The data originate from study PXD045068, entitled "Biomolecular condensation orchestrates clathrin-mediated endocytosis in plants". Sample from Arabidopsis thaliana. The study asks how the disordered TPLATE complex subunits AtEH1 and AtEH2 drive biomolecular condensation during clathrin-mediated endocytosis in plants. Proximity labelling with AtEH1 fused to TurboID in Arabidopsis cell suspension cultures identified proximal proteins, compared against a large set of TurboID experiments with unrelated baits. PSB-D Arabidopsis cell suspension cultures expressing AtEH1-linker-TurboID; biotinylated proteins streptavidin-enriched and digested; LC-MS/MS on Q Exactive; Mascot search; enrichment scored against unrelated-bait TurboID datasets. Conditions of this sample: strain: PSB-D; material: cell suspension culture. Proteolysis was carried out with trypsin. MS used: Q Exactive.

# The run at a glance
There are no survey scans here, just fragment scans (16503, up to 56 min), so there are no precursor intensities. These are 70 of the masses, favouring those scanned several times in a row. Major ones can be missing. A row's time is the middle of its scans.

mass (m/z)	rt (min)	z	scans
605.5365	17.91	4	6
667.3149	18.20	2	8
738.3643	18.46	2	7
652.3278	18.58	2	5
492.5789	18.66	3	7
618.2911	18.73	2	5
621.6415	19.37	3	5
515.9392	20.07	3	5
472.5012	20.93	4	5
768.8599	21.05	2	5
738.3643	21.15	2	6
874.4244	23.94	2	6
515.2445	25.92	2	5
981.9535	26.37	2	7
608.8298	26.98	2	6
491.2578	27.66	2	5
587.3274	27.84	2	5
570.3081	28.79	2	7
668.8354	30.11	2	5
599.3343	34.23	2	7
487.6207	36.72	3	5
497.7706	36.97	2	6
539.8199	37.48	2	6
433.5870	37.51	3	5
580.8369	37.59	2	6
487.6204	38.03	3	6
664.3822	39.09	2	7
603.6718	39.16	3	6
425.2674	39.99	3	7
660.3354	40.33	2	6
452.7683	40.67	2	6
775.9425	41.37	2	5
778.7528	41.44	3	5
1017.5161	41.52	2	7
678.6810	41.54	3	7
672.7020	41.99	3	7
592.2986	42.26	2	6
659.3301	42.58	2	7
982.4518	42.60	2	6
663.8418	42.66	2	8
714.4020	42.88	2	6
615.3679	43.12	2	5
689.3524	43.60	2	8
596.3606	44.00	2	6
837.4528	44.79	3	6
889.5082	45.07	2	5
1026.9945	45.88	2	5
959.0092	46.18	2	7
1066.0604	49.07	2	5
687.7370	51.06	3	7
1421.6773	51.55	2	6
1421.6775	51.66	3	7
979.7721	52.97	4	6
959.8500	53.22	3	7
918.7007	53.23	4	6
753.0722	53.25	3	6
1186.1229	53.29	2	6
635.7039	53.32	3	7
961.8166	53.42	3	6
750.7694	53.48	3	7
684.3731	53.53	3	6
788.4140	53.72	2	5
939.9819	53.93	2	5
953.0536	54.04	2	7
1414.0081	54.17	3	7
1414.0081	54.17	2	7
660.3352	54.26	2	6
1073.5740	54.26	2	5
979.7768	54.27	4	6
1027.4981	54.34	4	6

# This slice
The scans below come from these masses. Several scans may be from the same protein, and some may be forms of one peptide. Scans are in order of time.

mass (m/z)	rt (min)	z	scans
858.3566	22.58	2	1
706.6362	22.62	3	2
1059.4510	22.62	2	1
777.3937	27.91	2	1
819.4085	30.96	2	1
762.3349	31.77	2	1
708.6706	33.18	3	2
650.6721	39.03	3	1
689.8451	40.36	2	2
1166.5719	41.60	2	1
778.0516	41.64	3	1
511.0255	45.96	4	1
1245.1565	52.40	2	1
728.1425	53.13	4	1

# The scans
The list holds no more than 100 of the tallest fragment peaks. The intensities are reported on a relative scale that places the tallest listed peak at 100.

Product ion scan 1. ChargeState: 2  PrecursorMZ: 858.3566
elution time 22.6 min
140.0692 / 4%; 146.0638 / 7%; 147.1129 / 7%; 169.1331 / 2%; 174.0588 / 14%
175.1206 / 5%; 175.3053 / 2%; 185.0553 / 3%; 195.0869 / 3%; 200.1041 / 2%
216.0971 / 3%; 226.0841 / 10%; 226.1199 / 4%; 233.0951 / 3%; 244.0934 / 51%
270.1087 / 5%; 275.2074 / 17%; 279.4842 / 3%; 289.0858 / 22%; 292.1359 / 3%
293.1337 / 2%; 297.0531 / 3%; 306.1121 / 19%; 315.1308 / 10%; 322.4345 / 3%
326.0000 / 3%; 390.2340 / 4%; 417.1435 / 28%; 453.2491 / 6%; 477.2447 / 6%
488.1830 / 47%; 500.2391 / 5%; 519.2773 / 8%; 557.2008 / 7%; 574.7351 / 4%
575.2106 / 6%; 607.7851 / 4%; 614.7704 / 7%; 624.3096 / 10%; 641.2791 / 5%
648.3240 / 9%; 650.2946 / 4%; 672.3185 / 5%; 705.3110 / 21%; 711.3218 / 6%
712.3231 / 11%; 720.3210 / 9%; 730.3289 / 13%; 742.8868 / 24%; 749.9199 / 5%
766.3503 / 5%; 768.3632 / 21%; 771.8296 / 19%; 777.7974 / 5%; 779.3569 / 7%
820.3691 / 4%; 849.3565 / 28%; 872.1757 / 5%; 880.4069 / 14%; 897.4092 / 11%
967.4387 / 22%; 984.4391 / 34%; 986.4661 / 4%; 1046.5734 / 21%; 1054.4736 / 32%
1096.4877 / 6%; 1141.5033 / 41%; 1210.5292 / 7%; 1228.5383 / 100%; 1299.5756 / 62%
Sequences that fit:
1) (ac)-MDQASSSSTMEEDKK (confidence 0.99)
From: hypothetical protein (At3g58600, A0A384KZ18)
Annotation: 147.1129 = y1, 275.2074 = y2, 390.2340 = y3, 519.2773 = y4, 648.3240 = y5, 779.3569 = y6, 880.4069 = y7, 967.4387 = y8, 1054.4736 = y9, 1141.5033 = y10, 1228.5383 = y11, 614.7704 = y11 2+, 1299.5756 = y12, 650.2946 = y12 2+, 771.8296 = y14 2+, 174.0588 = b1, 289.0858 = b2, 417.1435 = b3, 488.1830 = b4, 575.2106 = b5, 1210.5292 = y11-H2O, 641.2791 = y12-H2O 2+, 705.3110 = y13-H2O 2+, 557.2008 = b5-H2O, 146.0638 = a1, 849.3565 = precursor-H2O 2+, 200.1041 = internal-QA, 216.0971 = internal-DQ-CO, 233.0951 = internal-TM, 244.0934 = internal-DQ, 315.1308 = internal-DQA
Probable second peptide in the scan: ETPGHHAPVSNTDNQSEGSFTSNR/3 at m/z 857.05, with 175.1206 = y1, 477.2447 = y4, 624.3096 = y5, 730.3289 = b7, 768.3632 = y7, 897.4092 = y8, 984.4391 = y9

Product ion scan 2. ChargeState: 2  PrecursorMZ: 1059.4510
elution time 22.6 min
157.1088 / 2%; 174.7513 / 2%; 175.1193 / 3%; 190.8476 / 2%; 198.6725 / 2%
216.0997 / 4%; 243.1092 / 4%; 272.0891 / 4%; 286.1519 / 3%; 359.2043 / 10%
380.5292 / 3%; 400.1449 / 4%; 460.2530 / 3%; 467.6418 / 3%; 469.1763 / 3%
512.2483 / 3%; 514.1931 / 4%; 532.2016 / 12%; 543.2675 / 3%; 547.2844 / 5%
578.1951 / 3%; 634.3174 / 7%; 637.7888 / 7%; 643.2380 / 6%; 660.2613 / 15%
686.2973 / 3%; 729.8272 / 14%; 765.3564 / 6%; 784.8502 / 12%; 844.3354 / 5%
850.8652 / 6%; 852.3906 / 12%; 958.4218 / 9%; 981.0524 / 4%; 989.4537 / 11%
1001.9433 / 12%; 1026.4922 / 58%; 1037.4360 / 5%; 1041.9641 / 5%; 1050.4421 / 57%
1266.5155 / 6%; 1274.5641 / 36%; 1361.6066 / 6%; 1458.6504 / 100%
Sequences that fit:
1) DSSQNQPSPGMHSMSSTPSR (confidence 0.99)
From: non-specific serine/threonine protein kinase (C24_LOCUS9561, A0A5S9X3M0)
Annotation: 175.1193 = y1, 359.2043 = y3, 460.2530 = y4, 547.2844 = y5, 634.3174 = y6, 765.3564 = y7, 852.3906 = y8, 989.4537 = y9, 1274.5641 = y12, 637.7888 = y12 2+, 1361.6066 = y13, 1458.6504 = y14, 729.8272 = y14 2+, 958.4218 = y18 2+, 1001.9433 = y19 2+, 532.2016 = b5, 660.2613 = b6, 844.3354 = b8, 1266.5155 = b12, 157.1088 = y1-H2O, 784.8502 = y15-H2O 2+, 272.0891 = b3-H2O, 400.1449 = b4-H2O, 514.1931 = b5-H2O, 643.2380 = b6-NH3, 1050.4421 = precursor-H2O 2+, 216.0997 = internal-SQ, 243.1092 = internal-QN

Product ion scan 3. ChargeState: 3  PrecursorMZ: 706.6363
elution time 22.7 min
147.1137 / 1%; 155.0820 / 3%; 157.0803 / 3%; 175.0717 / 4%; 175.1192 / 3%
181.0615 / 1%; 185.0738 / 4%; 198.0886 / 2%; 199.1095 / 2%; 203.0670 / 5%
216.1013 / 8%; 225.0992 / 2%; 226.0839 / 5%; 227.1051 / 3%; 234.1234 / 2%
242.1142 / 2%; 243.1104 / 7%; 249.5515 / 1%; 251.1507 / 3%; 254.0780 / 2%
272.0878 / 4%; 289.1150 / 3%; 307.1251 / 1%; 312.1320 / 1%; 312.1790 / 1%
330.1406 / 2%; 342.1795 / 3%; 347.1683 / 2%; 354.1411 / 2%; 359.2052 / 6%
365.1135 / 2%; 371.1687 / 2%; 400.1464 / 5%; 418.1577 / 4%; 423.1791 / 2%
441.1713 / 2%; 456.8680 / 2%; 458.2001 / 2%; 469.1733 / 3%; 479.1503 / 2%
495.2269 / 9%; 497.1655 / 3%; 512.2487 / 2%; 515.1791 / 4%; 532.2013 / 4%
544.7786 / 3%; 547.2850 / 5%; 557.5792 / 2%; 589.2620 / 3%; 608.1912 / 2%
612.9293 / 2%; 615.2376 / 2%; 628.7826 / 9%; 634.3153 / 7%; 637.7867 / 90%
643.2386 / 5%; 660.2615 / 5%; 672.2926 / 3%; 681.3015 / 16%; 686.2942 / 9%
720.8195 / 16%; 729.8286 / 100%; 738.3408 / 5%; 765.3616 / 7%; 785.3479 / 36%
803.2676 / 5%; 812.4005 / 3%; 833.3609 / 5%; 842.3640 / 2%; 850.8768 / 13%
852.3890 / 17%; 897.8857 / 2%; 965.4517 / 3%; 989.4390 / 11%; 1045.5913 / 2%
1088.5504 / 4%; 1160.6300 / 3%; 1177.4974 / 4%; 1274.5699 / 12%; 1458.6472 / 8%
The same neutral mass as scan 2, in a different charge state and at about the same time. Recurring here: that scan's y6, y7, y8, y9, y12, y12 2+, y14 and y14 2+.
Sequences that fit:
1) DSSQNQPSPGMHSMSSTPSR (confidence 0.99)
From: non-specific serine/threonine protein kinase (C24_LOCUS9561, A0A5S9X3M0)
Annotation: 175.1192 = y1, 359.2052 = y3, 547.2850 = y5, 634.3153 = y6, 765.3616 = y7, 852.3890 = y8, 989.4390 = y9, 495.2269 = y9 2+, 1177.4974 = y11, 589.2620 = y11 2+, 1274.5699 = y12, 637.7867 = y12 2+, 681.3015 = y13 2+, 1458.6472 = y14, 729.8286 = y14 2+, 850.8768 = y16 2+, 203.0670 = b2, 418.1577 = b4, 532.2013 = b5, 660.2615 = b6, 342.1795 = y3-NH3, 628.7826 = y12-H2O 2+, 672.2926 = y13-H2O 2+, 720.8195 = y14-H2O 2+, 785.3479 = y15-NH3 2+, 842.3640 = y16-NH3 2+, 272.0878 = b3-H2O, 400.1464 = b4-H2O, 515.1791 = b5-NH3, 643.2386 = b6-NH3, 175.0717 = a2, 155.0820 = internal-PG, 199.1095 = internal-TP, 225.0992 = internal-HS, 242.1142 = internal-SPG, 243.1104 = internal-QN, 312.1320 = internal-SQN-H2O, 330.1406 = internal-SQN, 371.1687 = internal-QNQ, 423.1791 = internal-PGMH, 458.2001 = internal-SQNQ

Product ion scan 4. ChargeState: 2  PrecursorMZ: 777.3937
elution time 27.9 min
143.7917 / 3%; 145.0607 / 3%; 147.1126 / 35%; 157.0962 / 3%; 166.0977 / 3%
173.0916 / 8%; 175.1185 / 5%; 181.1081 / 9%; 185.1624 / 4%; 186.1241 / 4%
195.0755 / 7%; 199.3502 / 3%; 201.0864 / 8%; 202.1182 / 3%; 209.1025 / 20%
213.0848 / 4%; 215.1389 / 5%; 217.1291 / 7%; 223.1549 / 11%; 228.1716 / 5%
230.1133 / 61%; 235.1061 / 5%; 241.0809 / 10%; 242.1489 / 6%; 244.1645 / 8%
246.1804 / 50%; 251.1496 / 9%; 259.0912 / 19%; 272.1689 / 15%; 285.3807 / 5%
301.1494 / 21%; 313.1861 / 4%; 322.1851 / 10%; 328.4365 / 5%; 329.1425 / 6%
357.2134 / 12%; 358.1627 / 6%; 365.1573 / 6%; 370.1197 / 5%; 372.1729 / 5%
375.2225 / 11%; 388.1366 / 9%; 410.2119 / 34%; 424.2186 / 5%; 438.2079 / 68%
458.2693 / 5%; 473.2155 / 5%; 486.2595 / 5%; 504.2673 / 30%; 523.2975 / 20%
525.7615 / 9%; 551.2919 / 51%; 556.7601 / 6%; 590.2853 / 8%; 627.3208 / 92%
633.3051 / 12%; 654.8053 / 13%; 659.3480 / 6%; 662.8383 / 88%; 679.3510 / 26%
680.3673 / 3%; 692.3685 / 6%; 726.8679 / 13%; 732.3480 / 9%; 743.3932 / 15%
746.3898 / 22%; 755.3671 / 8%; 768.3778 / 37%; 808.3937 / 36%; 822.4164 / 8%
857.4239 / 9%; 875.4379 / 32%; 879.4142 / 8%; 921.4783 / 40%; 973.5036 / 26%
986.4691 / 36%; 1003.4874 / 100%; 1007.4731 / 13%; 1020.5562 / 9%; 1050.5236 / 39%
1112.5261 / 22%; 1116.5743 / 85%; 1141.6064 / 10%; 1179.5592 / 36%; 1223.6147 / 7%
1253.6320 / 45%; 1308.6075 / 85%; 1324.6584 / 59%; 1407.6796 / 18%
Sequences that fit:
1) TQAHIQELEEEVK (confidence 0.99)
From: Mitogen-activated protein kinase kinase kinase ANP1 (ANP1, O22040) (or a close relative)
Annotation: 147.1126 = y1, 246.1804 = y2, 375.2225 = y3, 504.2673 = y4, 633.3051 = y5, 746.3898 = y6, 875.4379 = y7, 1003.4874 = y8, 1116.5743 = y9, 1253.6320 = y10, 627.3208 = y10 2+, 1324.6584 = y11, 662.8383 = y11 2+, 726.8679 = y12 2+, 230.1133 = b2, 301.1494 = b3, 438.2079 = b4, 551.2919 = b5, 679.3510 = b6, 808.3937 = b7, 921.4783 = b8, 1050.5236 = b9, 525.7615 = b9 2+, 1179.5592 = b10, 590.2853 = b10 2+, 1308.6075 = b11, 654.8053 = b11 2+, 1407.6796 = b12, 228.1716 = y2-H2O, 357.2134 = y3-H2O, 486.2595 = y4-H2O, 857.4239 = y7-H2O, 986.4691 = y8-NH3, 213.0848 = b2-NH3, 202.1182 = a2, 410.2119 = a4, 523.2975 = a5, 181.1081 = internal-AH-CO, 209.1025 = internal-AH, 223.1549 = internal-HI-CO, 241.0809 = internal-EE-H2O, 242.1489 = internal-IQ, 251.1496 = internal-HI, 259.0912 = internal-EE, 322.1851 = internal-AHI, 358.1627 = internal-EEV, 372.1729 = internal-ELE, 388.1366 = internal-EEE

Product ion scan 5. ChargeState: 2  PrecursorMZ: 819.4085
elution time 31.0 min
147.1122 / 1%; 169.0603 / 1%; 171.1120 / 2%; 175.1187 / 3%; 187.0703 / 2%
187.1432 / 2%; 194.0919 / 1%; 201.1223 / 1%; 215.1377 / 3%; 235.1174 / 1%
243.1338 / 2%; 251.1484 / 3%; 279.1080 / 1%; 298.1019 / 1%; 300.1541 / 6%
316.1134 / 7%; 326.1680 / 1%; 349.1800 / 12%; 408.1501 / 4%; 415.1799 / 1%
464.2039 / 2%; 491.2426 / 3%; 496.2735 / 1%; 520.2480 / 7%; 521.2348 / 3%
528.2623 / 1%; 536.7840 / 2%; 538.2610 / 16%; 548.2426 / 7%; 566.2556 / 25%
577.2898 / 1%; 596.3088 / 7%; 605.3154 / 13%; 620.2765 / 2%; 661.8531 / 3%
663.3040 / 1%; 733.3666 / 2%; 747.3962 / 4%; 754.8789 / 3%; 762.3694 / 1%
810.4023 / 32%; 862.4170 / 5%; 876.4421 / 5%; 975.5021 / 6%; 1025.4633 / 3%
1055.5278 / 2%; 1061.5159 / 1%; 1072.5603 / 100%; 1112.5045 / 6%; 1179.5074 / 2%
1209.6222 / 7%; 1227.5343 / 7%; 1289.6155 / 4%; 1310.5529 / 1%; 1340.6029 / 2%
Sequences that fit:
1) EGELHPVEAVIDSSR (confidence 0.99)
From: hypothetical protein (At3g58600, A0A384KZ18)
Annotation: 175.1187 = y1, 349.1800 = y3, 464.2039 = y4, 577.2898 = y5, 747.3962 = y7, 876.4421 = y8, 975.5021 = y9, 1072.5603 = y10, 536.7840 = y10 2+, 1209.6222 = y11, 605.3154 = y11 2+, 661.8531 = y12 2+, 754.8789 = y14 2+, 187.0703 = b2, 316.1134 = b3, 566.2556 = b5, 663.3040 = b6, 762.3694 = b7, 1061.5159 = b10, 1289.6155 = b12, 1055.5278 = y10-NH3, 528.2623 = y10-NH3 2+, 596.3088 = y11-H2O 2+, 169.0603 = b2-H2O, 298.1019 = b3-H2O, 548.2426 = b5-H2O, 538.2610 = a5, 810.4023 = precursor-H2O 2+, 215.1377 = internal-EL-CO, 235.1174 = internal-HP, 243.1338 = internal-EL, 251.1484 = internal-LH, 326.1680 = internal-PVE, 496.2735 = internal-PVEAV
Probable second peptide in the scan: LGELDSYEIEGGETK/2 at m/z 820.39, with 147.1122 = y1, 171.1120 = b2, 300.1541 = b3, 491.2426 = y5, 733.3666 = y7, 1112.5045 = y10, 1227.5343 = y11

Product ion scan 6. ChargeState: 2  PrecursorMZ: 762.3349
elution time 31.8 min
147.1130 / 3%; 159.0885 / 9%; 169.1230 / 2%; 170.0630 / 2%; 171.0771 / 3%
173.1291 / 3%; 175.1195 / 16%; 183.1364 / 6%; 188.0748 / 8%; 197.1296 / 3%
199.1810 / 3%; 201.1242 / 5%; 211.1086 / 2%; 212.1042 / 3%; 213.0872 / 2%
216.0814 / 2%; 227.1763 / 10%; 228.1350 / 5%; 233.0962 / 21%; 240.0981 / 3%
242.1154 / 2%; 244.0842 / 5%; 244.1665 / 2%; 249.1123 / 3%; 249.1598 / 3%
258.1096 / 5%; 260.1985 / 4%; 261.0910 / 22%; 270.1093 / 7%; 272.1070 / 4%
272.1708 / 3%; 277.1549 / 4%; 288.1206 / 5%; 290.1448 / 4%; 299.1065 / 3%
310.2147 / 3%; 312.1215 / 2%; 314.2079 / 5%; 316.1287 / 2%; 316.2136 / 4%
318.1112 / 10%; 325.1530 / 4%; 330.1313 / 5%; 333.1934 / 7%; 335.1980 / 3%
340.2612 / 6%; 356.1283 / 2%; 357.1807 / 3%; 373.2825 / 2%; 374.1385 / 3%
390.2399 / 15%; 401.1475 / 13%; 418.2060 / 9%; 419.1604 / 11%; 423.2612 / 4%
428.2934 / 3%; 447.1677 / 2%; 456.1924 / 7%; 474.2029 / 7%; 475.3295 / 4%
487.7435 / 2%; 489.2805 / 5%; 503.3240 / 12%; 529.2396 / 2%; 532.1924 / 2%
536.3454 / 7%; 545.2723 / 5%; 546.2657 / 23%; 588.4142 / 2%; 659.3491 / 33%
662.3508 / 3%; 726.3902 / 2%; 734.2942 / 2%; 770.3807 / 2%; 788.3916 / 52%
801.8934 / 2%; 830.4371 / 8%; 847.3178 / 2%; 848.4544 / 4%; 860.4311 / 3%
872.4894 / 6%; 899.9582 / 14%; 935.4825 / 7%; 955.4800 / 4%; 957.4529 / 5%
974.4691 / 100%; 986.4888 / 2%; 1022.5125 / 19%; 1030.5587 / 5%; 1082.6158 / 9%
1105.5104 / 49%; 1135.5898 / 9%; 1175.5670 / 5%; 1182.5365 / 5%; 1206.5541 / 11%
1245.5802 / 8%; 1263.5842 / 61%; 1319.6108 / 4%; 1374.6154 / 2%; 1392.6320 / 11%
Sequences that fit:
1) MEGTMWELQQDR (confidence 0.99)
From: non-specific serine/threonine protein kinase (C24_LOCUS9561, A0A5S9X3M0)
Annotation: 175.1195 = y1, 290.1448 = y2, 418.2060 = y3, 546.2657 = y4, 659.3491 = y5, 788.3916 = y6, 974.4691 = y7, 487.7435 = y7 2+, 1105.5104 = y8, 1206.5541 = y9, 1263.5842 = y10, 1392.6320 = y11, 261.0910 = b2, 318.1112 = b3, 419.1604 = b4, 529.2396 = y4-NH3, 770.3807 = y6-H2O, 957.4529 = y7-NH3, 1245.5802 = y10-H2O, 1374.6154 = y11-H2O, 401.1475 = b4-H2O, 532.1924 = b5-H2O, 847.3178 = b7-H2O, 233.0962 = a2, 270.1093 = internal-EGT-H2O, 288.1206 = internal-EGT, 316.1287 = internal-WE, 447.1677 = internal-MWE

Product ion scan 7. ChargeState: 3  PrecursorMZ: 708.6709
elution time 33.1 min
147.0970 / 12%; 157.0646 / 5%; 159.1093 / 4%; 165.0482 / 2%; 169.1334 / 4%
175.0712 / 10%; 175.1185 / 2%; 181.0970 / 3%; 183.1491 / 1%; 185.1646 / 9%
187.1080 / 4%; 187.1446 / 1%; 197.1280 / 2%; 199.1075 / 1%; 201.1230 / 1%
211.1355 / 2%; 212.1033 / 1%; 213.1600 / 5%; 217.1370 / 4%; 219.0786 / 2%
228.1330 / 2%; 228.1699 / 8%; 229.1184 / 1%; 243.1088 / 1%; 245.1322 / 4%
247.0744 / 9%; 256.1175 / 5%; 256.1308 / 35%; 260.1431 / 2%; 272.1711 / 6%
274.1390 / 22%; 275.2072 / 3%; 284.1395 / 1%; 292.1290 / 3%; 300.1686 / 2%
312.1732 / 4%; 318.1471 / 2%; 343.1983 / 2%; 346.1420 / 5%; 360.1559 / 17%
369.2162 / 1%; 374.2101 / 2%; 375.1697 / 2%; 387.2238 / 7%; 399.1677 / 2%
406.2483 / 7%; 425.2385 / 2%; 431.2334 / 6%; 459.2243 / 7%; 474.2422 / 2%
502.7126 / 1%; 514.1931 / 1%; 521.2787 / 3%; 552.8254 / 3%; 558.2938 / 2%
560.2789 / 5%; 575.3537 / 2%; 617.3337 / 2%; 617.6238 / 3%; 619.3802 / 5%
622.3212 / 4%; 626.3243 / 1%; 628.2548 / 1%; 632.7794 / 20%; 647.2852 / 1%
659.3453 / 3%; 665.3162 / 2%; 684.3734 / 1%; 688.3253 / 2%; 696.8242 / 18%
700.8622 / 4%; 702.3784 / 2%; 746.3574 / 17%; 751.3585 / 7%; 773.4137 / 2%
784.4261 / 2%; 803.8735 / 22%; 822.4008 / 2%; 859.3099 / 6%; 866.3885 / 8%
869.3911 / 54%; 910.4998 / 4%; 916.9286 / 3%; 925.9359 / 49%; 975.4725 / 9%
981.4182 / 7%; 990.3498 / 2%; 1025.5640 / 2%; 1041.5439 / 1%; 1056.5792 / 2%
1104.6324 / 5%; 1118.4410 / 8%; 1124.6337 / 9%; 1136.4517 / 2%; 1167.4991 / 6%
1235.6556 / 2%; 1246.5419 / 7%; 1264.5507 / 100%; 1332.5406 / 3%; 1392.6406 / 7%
Sequences that fit:
1) SSVLMDVKPWDDETDMKK (confidence 0.99)
From: Elongation factor 1-beta 2 (At5g19510, Q9SCX3)
Annotation: 275.2072 = y2, 406.2483 = y3, 521.2787 = y4, 622.3212 = y5, 751.3585 = y6, 866.3885 = y7, 981.4182 = y8, 1167.4991 = y9, 1264.5507 = y10, 632.7794 = y10 2+, 1392.6406 = y11, 696.8242 = y11 2+, 746.3574 = y12 2+, 803.8735 = y13 2+, 869.3911 = y14 2+, 925.9359 = y15 2+, 617.6238 = y15 3+, 975.4725 = y16 2+, 175.0712 = b2, 274.1390 = b3, 387.2238 = b4, 1246.5419 = y10-H2O, 916.9286 = y15-H2O 2+, 256.1308 = b3-H2O, 369.2162 = b4-H2O, 185.1646 = internal-VL-CO, 187.1080 = internal-SV, 213.1600 = internal-VL, 217.1370 = internal-LM-CO, 219.0786 = internal-MD-CO, 228.1699 = internal-VK, 245.1322 = internal-LM, 247.0744 = internal-MD, 260.1431 = internal-MK, 284.1395 = internal-PW, 343.1983 = internal-DVK, 346.1420 = internal-MDV, 360.1559 = internal-LMD, 375.1697 = internal-DMK, 399.1677 = internal-PWD, 431.2334 = internal-SVLM, 459.2243 = internal-VLMD, 514.1931 = internal-PWDD

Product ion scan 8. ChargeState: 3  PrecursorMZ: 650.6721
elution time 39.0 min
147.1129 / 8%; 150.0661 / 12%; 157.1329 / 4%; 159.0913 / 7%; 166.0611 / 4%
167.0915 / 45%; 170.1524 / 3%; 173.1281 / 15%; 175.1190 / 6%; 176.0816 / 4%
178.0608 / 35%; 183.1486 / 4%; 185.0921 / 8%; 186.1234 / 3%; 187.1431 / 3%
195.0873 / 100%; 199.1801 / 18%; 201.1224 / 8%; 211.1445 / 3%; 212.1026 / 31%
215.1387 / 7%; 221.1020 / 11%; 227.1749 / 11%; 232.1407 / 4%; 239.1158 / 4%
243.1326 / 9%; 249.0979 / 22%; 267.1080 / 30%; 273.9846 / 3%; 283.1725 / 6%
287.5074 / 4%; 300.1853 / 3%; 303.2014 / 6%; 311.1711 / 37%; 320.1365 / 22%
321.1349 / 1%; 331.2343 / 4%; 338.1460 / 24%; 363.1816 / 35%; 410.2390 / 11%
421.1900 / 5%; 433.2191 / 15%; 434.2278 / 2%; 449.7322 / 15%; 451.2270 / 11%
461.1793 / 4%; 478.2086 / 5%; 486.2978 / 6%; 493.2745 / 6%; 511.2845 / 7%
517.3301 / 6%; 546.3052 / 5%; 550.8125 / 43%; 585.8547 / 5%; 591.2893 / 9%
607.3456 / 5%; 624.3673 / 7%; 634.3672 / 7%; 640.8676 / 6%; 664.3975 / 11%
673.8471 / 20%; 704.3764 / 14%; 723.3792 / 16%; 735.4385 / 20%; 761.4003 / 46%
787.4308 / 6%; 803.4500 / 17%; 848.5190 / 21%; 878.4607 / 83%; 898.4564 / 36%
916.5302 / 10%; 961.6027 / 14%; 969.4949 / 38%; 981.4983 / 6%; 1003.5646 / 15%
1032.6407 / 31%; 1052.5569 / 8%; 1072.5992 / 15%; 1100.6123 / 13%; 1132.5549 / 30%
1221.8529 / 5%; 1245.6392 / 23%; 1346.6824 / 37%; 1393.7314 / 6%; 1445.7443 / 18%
Sequences that fit:
1) GHPNVVTLYAHGILDMGR (confidence 0.99)
From: non-specific serine/threonine protein kinase (C24_LOCUS9561, A0A5S9X3M0)
Annotation: 175.1190 = y1, 232.1407 = y2, 363.1816 = y3, 478.2086 = y4, 591.2893 = y5, 704.3764 = y6, 761.4003 = y7, 898.4564 = y8, 449.7322 = y8 2+, 969.4949 = y9, 1132.5549 = y10, 1245.6392 = y11, 1346.6824 = y12, 673.8471 = y12 2+, 1445.7443 = y13, 723.3792 = y13 2+, 878.4607 = y16 2+, 195.0873 = b2, 1052.5569 = b10, 461.1793 = y4-NH3, 167.0915 = a2, 173.1281 = internal-VT-CO, 187.1431 = internal-TL-CO, 199.1801 = internal-IL-CO, 201.1224 = internal-VT, 212.1026 = internal-PN, 215.1387 = internal-TL, 227.1749 = internal-IL, 311.1711 = internal-PNV, 410.2390 = internal-PNVV, 511.2845 = internal-PNVVT, 624.3673 = internal-PNVVTL
Probable second peptide in the scan: EHALLAFTLGVK/2 at m/z 649.88, with 147.1129 = y1, 267.1080 = b2, 303.2014 = y3, 338.1460 = b3, 451.2270 = b4, 517.3301 = y5, 664.3975 = y6, 735.4385 = y7, 848.5190 = y8, 961.6027 = y9, 1032.6407 = y10

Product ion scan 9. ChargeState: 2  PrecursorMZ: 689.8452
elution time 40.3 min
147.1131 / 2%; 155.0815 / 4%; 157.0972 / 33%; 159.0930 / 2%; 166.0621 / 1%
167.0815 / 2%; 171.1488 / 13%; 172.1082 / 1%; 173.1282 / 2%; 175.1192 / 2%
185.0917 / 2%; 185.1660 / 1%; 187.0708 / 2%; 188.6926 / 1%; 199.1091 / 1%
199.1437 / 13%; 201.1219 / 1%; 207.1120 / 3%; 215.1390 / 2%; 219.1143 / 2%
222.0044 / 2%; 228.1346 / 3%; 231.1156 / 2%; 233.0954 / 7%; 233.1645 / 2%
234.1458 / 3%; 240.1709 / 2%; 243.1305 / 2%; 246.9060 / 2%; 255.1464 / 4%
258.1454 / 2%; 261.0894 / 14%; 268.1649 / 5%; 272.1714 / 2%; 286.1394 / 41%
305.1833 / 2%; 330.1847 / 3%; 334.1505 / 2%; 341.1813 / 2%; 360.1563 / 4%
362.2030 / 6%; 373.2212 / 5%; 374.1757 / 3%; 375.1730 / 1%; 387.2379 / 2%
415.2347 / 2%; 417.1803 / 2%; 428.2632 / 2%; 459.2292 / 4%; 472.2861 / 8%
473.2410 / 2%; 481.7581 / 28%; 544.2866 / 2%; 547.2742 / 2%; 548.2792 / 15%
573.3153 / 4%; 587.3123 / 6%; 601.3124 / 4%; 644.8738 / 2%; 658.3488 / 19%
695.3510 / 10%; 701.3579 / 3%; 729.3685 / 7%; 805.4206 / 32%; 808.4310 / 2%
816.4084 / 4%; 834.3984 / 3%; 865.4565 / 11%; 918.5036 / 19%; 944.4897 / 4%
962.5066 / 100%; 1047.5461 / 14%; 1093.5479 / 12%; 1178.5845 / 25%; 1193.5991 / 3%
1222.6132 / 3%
Sequences that fit:
1) GVEMPGLFWGASK (confidence 0.99)
From: Elongation factor 1-beta 2 (At5g19510, Q9SCX3)
Annotation: 147.1131 = y1, 234.1458 = y2, 305.1833 = y3, 362.2030 = y4, 548.2792 = y5, 695.3510 = y6, 808.4310 = y7, 865.4565 = y8, 962.5066 = y9, 481.7581 = y9 2+, 1093.5479 = y10, 547.2742 = y10 2+, 157.0972 = b2, 286.1394 = b3, 417.1803 = b4, 944.4897 = y9-H2O, 473.2410 = y9-NH3 2+, 258.1454 = a3, 155.0815 = internal-PG, 233.0954 = internal-EM-CO, 261.0894 = internal-EM, 268.1649 = internal-PGL, 360.1563 = internal-VEM, 415.2347 = internal-PGLF, 601.3124 = internal-PGLFW, 159.0930 = immonium W

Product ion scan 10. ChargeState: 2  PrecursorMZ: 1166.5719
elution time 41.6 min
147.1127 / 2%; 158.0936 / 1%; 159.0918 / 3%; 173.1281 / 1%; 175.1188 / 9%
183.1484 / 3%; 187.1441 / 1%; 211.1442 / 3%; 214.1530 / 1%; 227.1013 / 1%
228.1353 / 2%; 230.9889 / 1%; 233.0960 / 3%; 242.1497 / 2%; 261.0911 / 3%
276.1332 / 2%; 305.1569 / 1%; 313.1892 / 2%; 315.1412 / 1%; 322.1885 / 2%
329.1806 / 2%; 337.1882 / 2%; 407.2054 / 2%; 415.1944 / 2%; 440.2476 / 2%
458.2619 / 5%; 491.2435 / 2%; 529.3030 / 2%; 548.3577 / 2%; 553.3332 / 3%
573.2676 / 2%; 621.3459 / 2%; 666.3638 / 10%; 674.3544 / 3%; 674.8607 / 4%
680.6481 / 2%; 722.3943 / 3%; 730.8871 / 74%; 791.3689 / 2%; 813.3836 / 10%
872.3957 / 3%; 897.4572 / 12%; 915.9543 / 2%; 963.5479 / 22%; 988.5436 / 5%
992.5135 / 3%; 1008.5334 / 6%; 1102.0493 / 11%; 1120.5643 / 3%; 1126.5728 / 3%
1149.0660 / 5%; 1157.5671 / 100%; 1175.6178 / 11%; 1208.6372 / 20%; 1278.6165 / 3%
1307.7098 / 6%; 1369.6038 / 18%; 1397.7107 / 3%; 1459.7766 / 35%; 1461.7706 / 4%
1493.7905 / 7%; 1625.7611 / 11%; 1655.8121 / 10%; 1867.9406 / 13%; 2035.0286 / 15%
Sequences that fit:
1) EMLQASPDERPDITQIWFR (confidence 0.99)
From: non-specific serine/threonine protein kinase (C24_LOCUS9561, A0A5S9X3M0)
Annotation: 175.1188 = y1, 322.1885 = y2, 621.3459 = y4, 963.5479 = y7, 1175.6178 = y9, 666.3638 = y10 2+, 730.8871 = y11 2+, 915.9543 = y15 2+, 1102.0493 = y18 2+, 261.0911 = b2, 573.2676 = b5, 872.3957 = b8, 1369.6038 = b12, 158.0936 = y1-NH3, 305.1569 = y2-NH3, 491.2435 = y3-NH3, 1655.8121 = y13-NH3, 233.0960 = a2, 1157.5671 = precursor-H2O 2+, 214.1530 = internal-LQ-CO, 242.1497 = internal-LQ, 313.1892 = internal-LQA, 159.0918 = immonium W

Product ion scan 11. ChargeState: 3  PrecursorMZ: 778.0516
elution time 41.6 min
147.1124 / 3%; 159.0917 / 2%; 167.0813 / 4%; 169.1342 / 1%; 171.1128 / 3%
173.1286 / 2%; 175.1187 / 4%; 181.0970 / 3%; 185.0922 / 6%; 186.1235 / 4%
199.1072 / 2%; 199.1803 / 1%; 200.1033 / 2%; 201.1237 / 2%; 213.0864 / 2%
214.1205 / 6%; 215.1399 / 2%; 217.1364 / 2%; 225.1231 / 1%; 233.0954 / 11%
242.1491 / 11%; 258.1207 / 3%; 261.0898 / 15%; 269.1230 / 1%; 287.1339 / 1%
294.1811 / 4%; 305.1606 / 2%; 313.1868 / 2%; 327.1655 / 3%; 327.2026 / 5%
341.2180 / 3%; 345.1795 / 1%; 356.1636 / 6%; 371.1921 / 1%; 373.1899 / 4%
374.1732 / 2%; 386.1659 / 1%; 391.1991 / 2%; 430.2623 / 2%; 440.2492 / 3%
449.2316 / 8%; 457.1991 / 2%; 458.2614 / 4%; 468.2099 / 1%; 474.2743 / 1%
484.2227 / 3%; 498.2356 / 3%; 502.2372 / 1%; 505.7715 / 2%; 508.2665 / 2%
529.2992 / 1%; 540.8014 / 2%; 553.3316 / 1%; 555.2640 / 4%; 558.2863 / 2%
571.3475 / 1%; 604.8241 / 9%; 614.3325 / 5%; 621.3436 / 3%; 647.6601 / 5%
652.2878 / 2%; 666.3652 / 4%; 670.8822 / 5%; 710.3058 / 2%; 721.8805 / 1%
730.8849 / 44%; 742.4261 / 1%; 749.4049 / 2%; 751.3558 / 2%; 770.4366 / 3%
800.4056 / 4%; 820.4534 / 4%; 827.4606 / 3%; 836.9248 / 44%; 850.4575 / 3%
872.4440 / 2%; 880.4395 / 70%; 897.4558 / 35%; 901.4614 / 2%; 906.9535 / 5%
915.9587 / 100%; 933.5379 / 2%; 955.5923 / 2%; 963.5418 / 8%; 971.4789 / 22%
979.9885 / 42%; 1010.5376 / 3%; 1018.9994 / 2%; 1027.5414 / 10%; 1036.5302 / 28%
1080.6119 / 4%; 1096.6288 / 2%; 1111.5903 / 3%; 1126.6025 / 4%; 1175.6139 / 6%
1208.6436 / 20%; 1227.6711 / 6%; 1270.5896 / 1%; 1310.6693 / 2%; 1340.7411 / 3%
The same neutral mass as scan 10, in a different charge state and at about the same time. The peaks in common include that scan's b2, y1, y4, y7, y9, y10 2+, y11 2+ and y15 2+.
Sequences that fit:
1) EMLQASPDERPDITQIWFR (confidence 0.99)
From: non-specific serine/threonine protein kinase (C24_LOCUS9561, A0A5S9X3M0)
Annotation: 175.1187 = y1, 508.2665 = y3, 621.3436 = y4, 749.4049 = y5, 850.4575 = y6, 963.5418 = y7, 1175.6139 = y9, 666.3652 = y10 2+, 730.8849 = y11 2+, 836.9248 = y13 2+, 880.4395 = y14 2+, 915.9587 = y15 2+, 979.9885 = y16 2+, 1036.5302 = y17 2+, 261.0898 = b2, 374.1732 = b3, 502.2372 = b4, 305.1606 = y2-NH3, 721.8805 = y11-H2O 2+, 906.9535 = y15-H2O 2+, 971.4789 = y16-NH3 2+, 356.1636 = b3-H2O, 484.2227 = b4-H2O, 555.2640 = b5-H2O, 233.0954 = a2, 167.0813 = internal-SP-H2O, 185.0922 = internal-SP, 200.1033 = internal-QA, 213.0864 = internal-PD, 215.1399 = internal-IT, 242.1491 = internal-LQ, 269.1230 = internal-QAS-H2O, 287.1339 = internal-QAS, 313.1868 = internal-LQA, 373.1899 = internal-MLQ, 710.3058 = internal-PDERPD, 159.0917 = immonium W
Probable second peptide in the scan: IGSSLIAQAADVPTLPWSGSHVK/3 at m/z 778.75, with 147.1124 = y1, 171.1128 = b2, 458.2614 = b5, 571.3475 = b6, 770.4366 = b8, 800.4056 = y7, 897.4558 = y8, 1010.5376 = y9, 1027.5414 = b11, 1111.5903 = y10, 1126.6025 = b12, 1208.6436 = y11

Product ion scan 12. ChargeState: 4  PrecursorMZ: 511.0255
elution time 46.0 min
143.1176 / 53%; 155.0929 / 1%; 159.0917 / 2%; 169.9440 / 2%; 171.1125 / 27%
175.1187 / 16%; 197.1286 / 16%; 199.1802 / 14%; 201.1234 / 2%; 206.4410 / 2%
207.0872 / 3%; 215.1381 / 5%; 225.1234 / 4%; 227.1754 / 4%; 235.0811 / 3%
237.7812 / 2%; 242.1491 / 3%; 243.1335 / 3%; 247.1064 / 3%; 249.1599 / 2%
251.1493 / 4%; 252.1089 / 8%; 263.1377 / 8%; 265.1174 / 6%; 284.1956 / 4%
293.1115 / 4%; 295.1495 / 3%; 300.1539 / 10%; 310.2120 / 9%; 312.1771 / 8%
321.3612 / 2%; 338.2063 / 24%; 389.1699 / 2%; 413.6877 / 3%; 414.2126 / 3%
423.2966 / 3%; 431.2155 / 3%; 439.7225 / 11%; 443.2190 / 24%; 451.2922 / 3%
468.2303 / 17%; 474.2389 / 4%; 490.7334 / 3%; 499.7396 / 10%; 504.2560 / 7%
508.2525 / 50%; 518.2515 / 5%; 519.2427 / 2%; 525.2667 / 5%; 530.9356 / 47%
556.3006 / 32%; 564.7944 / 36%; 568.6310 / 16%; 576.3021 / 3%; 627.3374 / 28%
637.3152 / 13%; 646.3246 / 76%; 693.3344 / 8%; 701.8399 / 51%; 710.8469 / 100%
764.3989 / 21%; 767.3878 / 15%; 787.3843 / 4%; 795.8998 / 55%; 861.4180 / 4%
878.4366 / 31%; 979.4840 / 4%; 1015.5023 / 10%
Sequences that fit:
1) (pyro)-QLLLGLEYLHNHAIMHR (confidence 0.99)
From: Mitogen-activated protein kinase kinase kinase ANP1 (ANP1, O22040) (or a close relative)
Annotation: 175.1187 = y1, 312.1771 = y2, 443.2190 = y3, 556.3006 = y4, 627.3374 = y5, 764.3989 = y6, 878.4366 = y7, 439.7225 = y7 2+, 1015.5023 = y8, 508.2525 = y8 2+, 564.7944 = y9 2+, 646.3246 = y10 2+, 431.2155 = y10 3+, 710.8469 = y11 2+, 474.2389 = y11 3+, 767.3878 = y12 2+, 795.8998 = y13 2+, 530.9356 = y13 3+, 568.6310 = y14 3+, 225.1234 = b2, 338.2063 = b3, 451.2922 = b4, 295.1495 = y2-NH3, 861.4180 = y7-NH3, 499.7396 = y8-NH3 2+, 701.8399 = y11-H2O 2+, 787.3843 = y13-NH3 2+, 197.1286 = a2, 310.2120 = a3, 423.2966 = a4, 143.1176 = internal-LG-CO, 171.1125 = internal-LG, 199.1802 = internal-LL-CO, 215.1381 = internal-LE-CO, 227.1754 = internal-LL, 243.1335 = internal-LE, 251.1493 = internal-LH, 252.1089 = internal-HN, 265.1174 = internal-EY-CO, 284.1956 = internal-LLG, 293.1115 = internal-EY, 300.1539 = internal-GLE, 389.1699 = internal-HNH, 414.2126 = internal-YLH

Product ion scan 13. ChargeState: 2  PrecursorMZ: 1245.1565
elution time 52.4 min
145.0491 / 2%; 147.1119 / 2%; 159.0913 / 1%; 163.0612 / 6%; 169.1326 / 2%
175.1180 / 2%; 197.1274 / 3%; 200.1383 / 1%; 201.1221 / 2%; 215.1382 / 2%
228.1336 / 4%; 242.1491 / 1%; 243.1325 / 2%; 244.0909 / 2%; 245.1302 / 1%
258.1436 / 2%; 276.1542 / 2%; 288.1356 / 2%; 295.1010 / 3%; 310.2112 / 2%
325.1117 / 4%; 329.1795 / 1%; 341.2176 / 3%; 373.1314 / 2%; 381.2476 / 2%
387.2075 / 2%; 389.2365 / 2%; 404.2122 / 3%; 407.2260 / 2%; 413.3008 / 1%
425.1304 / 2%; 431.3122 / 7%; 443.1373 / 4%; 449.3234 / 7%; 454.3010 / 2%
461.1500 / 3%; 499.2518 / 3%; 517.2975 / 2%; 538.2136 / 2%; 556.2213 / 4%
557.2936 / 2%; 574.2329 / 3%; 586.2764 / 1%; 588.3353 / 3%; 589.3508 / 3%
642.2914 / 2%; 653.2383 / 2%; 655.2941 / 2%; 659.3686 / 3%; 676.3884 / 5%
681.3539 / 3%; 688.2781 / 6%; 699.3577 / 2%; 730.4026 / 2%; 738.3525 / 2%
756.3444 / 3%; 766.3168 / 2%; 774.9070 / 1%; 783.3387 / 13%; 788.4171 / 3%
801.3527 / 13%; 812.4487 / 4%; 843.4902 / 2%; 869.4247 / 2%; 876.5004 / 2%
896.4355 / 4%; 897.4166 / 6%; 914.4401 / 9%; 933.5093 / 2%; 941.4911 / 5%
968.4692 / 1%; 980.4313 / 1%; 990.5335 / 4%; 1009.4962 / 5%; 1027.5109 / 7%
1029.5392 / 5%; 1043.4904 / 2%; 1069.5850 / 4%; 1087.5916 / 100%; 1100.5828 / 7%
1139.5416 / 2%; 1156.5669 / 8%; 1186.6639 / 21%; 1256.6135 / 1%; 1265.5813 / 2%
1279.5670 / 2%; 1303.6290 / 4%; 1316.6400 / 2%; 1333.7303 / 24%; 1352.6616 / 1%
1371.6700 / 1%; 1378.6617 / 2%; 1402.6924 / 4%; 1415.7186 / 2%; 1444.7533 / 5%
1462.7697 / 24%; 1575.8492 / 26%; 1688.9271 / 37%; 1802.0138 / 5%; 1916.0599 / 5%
Sequences that fit:
1) EDDTLNILLEFVPGGSISSLLEK (confidence 0.99)
From: Mitogen-activated protein kinase kinase kinase ANP1 (ANP1, O22040)
Annotation: 147.1119 = y1, 276.1542 = y2, 389.2365 = y3, 589.3508 = y5, 676.3884 = y6, 876.5004 = y8, 933.5093 = y9, 990.5335 = y10, 1087.5916 = y11, 1186.6639 = y12, 1333.7303 = y13, 1462.7697 = y14, 1575.8492 = y15, 788.4171 = y15 2+, 1688.9271 = y16, 1802.0138 = y17, 1916.0599 = y18, 461.1500 = b4, 574.2329 = b5, 688.2781 = b6, 801.3527 = b7, 914.4401 = b8, 1027.5109 = b9, 1156.5669 = b10, 1303.6290 = b11, 1402.6924 = b12, 258.1436 = y2-H2O, 659.3686 = y6-NH3, 1069.5850 = y11-H2O, 1444.7533 = y14-H2O, 443.1373 = b4-H2O, 556.2213 = b5-H2O, 783.3387 = b7-H2O, 896.4355 = b8-H2O, 897.4166 = b8-NH3, 1009.4962 = b9-H2O, 1139.5416 = b10-NH3, 169.1326 = internal-VP-CO, 197.1274 = internal-VP, 200.1383 = internal-LN-CO, 201.1221 = internal-SI, 215.1382 = internal-TL, 228.1336 = internal-LN, 243.1325 = internal-LE, 329.1795 = internal-TLN, 341.2176 = internal-LNI, 454.3010 = internal-LNIL

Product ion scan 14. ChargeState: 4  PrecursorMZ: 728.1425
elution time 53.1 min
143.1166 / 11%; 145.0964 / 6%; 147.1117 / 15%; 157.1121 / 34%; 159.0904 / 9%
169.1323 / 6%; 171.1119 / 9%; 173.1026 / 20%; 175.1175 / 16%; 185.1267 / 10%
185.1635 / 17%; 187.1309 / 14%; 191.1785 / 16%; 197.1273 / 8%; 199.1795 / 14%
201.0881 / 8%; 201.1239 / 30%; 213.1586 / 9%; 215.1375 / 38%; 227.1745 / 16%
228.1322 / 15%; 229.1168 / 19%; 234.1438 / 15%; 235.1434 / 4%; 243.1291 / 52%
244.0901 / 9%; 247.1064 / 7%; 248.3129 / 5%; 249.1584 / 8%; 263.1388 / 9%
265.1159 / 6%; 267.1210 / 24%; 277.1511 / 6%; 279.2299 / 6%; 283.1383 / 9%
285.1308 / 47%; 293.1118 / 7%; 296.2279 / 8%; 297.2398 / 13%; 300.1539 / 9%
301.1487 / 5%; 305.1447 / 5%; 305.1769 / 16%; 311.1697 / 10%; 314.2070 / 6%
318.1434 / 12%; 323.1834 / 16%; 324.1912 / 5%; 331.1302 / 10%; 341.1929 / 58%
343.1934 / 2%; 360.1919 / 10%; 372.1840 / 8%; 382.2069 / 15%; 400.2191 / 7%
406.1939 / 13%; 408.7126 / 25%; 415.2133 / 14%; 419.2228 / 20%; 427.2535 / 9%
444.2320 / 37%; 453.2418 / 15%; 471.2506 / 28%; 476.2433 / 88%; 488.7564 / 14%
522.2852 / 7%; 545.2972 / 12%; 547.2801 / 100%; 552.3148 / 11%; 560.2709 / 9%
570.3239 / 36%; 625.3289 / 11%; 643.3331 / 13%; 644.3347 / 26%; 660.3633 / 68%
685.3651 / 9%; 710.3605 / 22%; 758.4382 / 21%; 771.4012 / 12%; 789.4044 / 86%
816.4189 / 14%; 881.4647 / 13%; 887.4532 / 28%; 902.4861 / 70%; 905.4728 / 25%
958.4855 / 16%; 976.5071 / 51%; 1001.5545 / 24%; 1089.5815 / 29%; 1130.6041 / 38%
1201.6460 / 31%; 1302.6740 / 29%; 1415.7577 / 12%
Sequences that fit:
1) VGATAAVYTAAILEYLTAEVLELAGNASK (confidence 0.99)
From: Probable histone H2A variant 3 (At1g52740, Q9C944)
Annotation: 147.1117 = y1, 234.1438 = y2, 305.1769 = y3, 419.2228 = y4, 476.2433 = y5, 547.2801 = y6, 660.3633 = y7, 789.4044 = y8, 902.4861 = y9, 1001.5545 = y10, 1130.6041 = y11, 1201.6460 = y12, 1302.6740 = y13, 1415.7577 = y14, 228.1322 = b3, 400.2191 = b5, 471.2506 = b6, 570.3239 = b7, 905.4728 = b10, 976.5071 = b11, 1089.5815 = b12, 643.3331 = y7-NH3, 771.4012 = y8-H2O, 311.1697 = b4-H2O, 382.2069 = b5-H2O, 453.2418 = b6-H2O, 552.3148 = b7-H2O, 816.4189 = b9-H2O, 887.4532 = b10-H2O, 958.4855 = b11-H2O, 143.1166 = internal-AV-CO, 171.1119 = internal-AV, 185.1267 = internal-AI, 185.1635 = internal-VL-CO, 197.1273 = internal-LT-H2O, 199.1795 = internal-IL-CO, 201.1239 = internal-EV-CO, 213.1586 = internal-VL, 215.1375 = internal-LT, 227.1745 = internal-IL, 229.1168 = internal-EV, 235.1434 = internal-VY-CO, 247.1064 = internal-YT-H2O, 249.1584 = internal-YL-CO, 263.1388 = internal-VY, 265.1159 = internal-YT, 277.1511 = internal-YL, 293.1118 = internal-EY, 300.1539 = internal-AEV, 301.1487 = internal-GATA, 343.1934 = internal-TAAV, 406.1939 = internal-LEY, 415.2133 = internal-LTAE, 427.2535 = internal-AILE

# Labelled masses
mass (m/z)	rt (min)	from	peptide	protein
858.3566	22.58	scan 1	(ac)-MDQASSSSTMEEDKK	hypothetical protein (A0A384KZ18)
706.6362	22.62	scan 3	DSSQNQPSPGMHSMSSTPSR	non-specific serine/threonine protein kinase (A0A5S9X3M0)
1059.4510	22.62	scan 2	DSSQNQPSPGMHSMSSTPSR	non-specific serine/threonine protein kinase (A0A5S9X3M0)
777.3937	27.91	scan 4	TQAHIQELEEEVK	ANP1 (or a close relative)
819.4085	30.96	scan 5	EGELHPVEAVIDSSR	hypothetical protein (A0A384KZ18)
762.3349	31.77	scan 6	MEGTMWELQQDR	non-specific serine/threonine protein kinase (A0A5S9X3M0)
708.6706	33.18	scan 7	SSVLMDVKPWDDETDMKK	At5g19510
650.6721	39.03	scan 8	GHPNVVTLYAHGILDMGR	non-specific serine/threonine protein kinase (A0A5S9X3M0)
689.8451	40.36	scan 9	GVEMPGLFWGASK	At5g19510
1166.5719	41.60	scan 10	EMLQASPDERPDITQIWFR	non-specific serine/threonine protein kinase (A0A5S9X3M0)
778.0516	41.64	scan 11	EMLQASPDERPDITQIWFR	non-specific serine/threonine protein kinase (A0A5S9X3M0)
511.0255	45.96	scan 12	(pyro)-QLLLGLEYLHNHAIMHR	ANP1 (or a close relative)
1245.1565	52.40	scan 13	EDDTLNILLEFVPGGSISSLLEK	ANP1
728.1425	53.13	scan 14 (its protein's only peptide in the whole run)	VGATAAVYTAAILEYLTAEVLELAGNASK	At1g52740 (rests on one peptide)

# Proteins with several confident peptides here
- Scans 1 and 5: 2 peptides of hypothetical protein (At3g58600, A0A384KZ18). These scans cover residues 1-15 and 101-115 of its 302 residues.
- Scans 2, 3, 6, 8, 10 and 11: 4 peptides of non-specific serine/threonine protein kinase (C24_LOCUS9561, A0A5S9X3M0). These scans cover residues 95-112, 288-306, 537-556 and 559-570 of its 683 residues.
- Scans 4, 12 and 13: 3 peptides of Mitogen-activated protein kinase kinase kinase ANP1 (ANP1, O22040). These scans cover residues 112-124, 143-165 and 180-196 of its 666 residues. 2 of the peptides could also come from a close relative.
- Scans 7 and 9: 2 peptides of Elongation factor 1-beta 2 (At5g19510, Q9SCX3). These scans cover residues 136-153 and 160-172 of its 224 residues.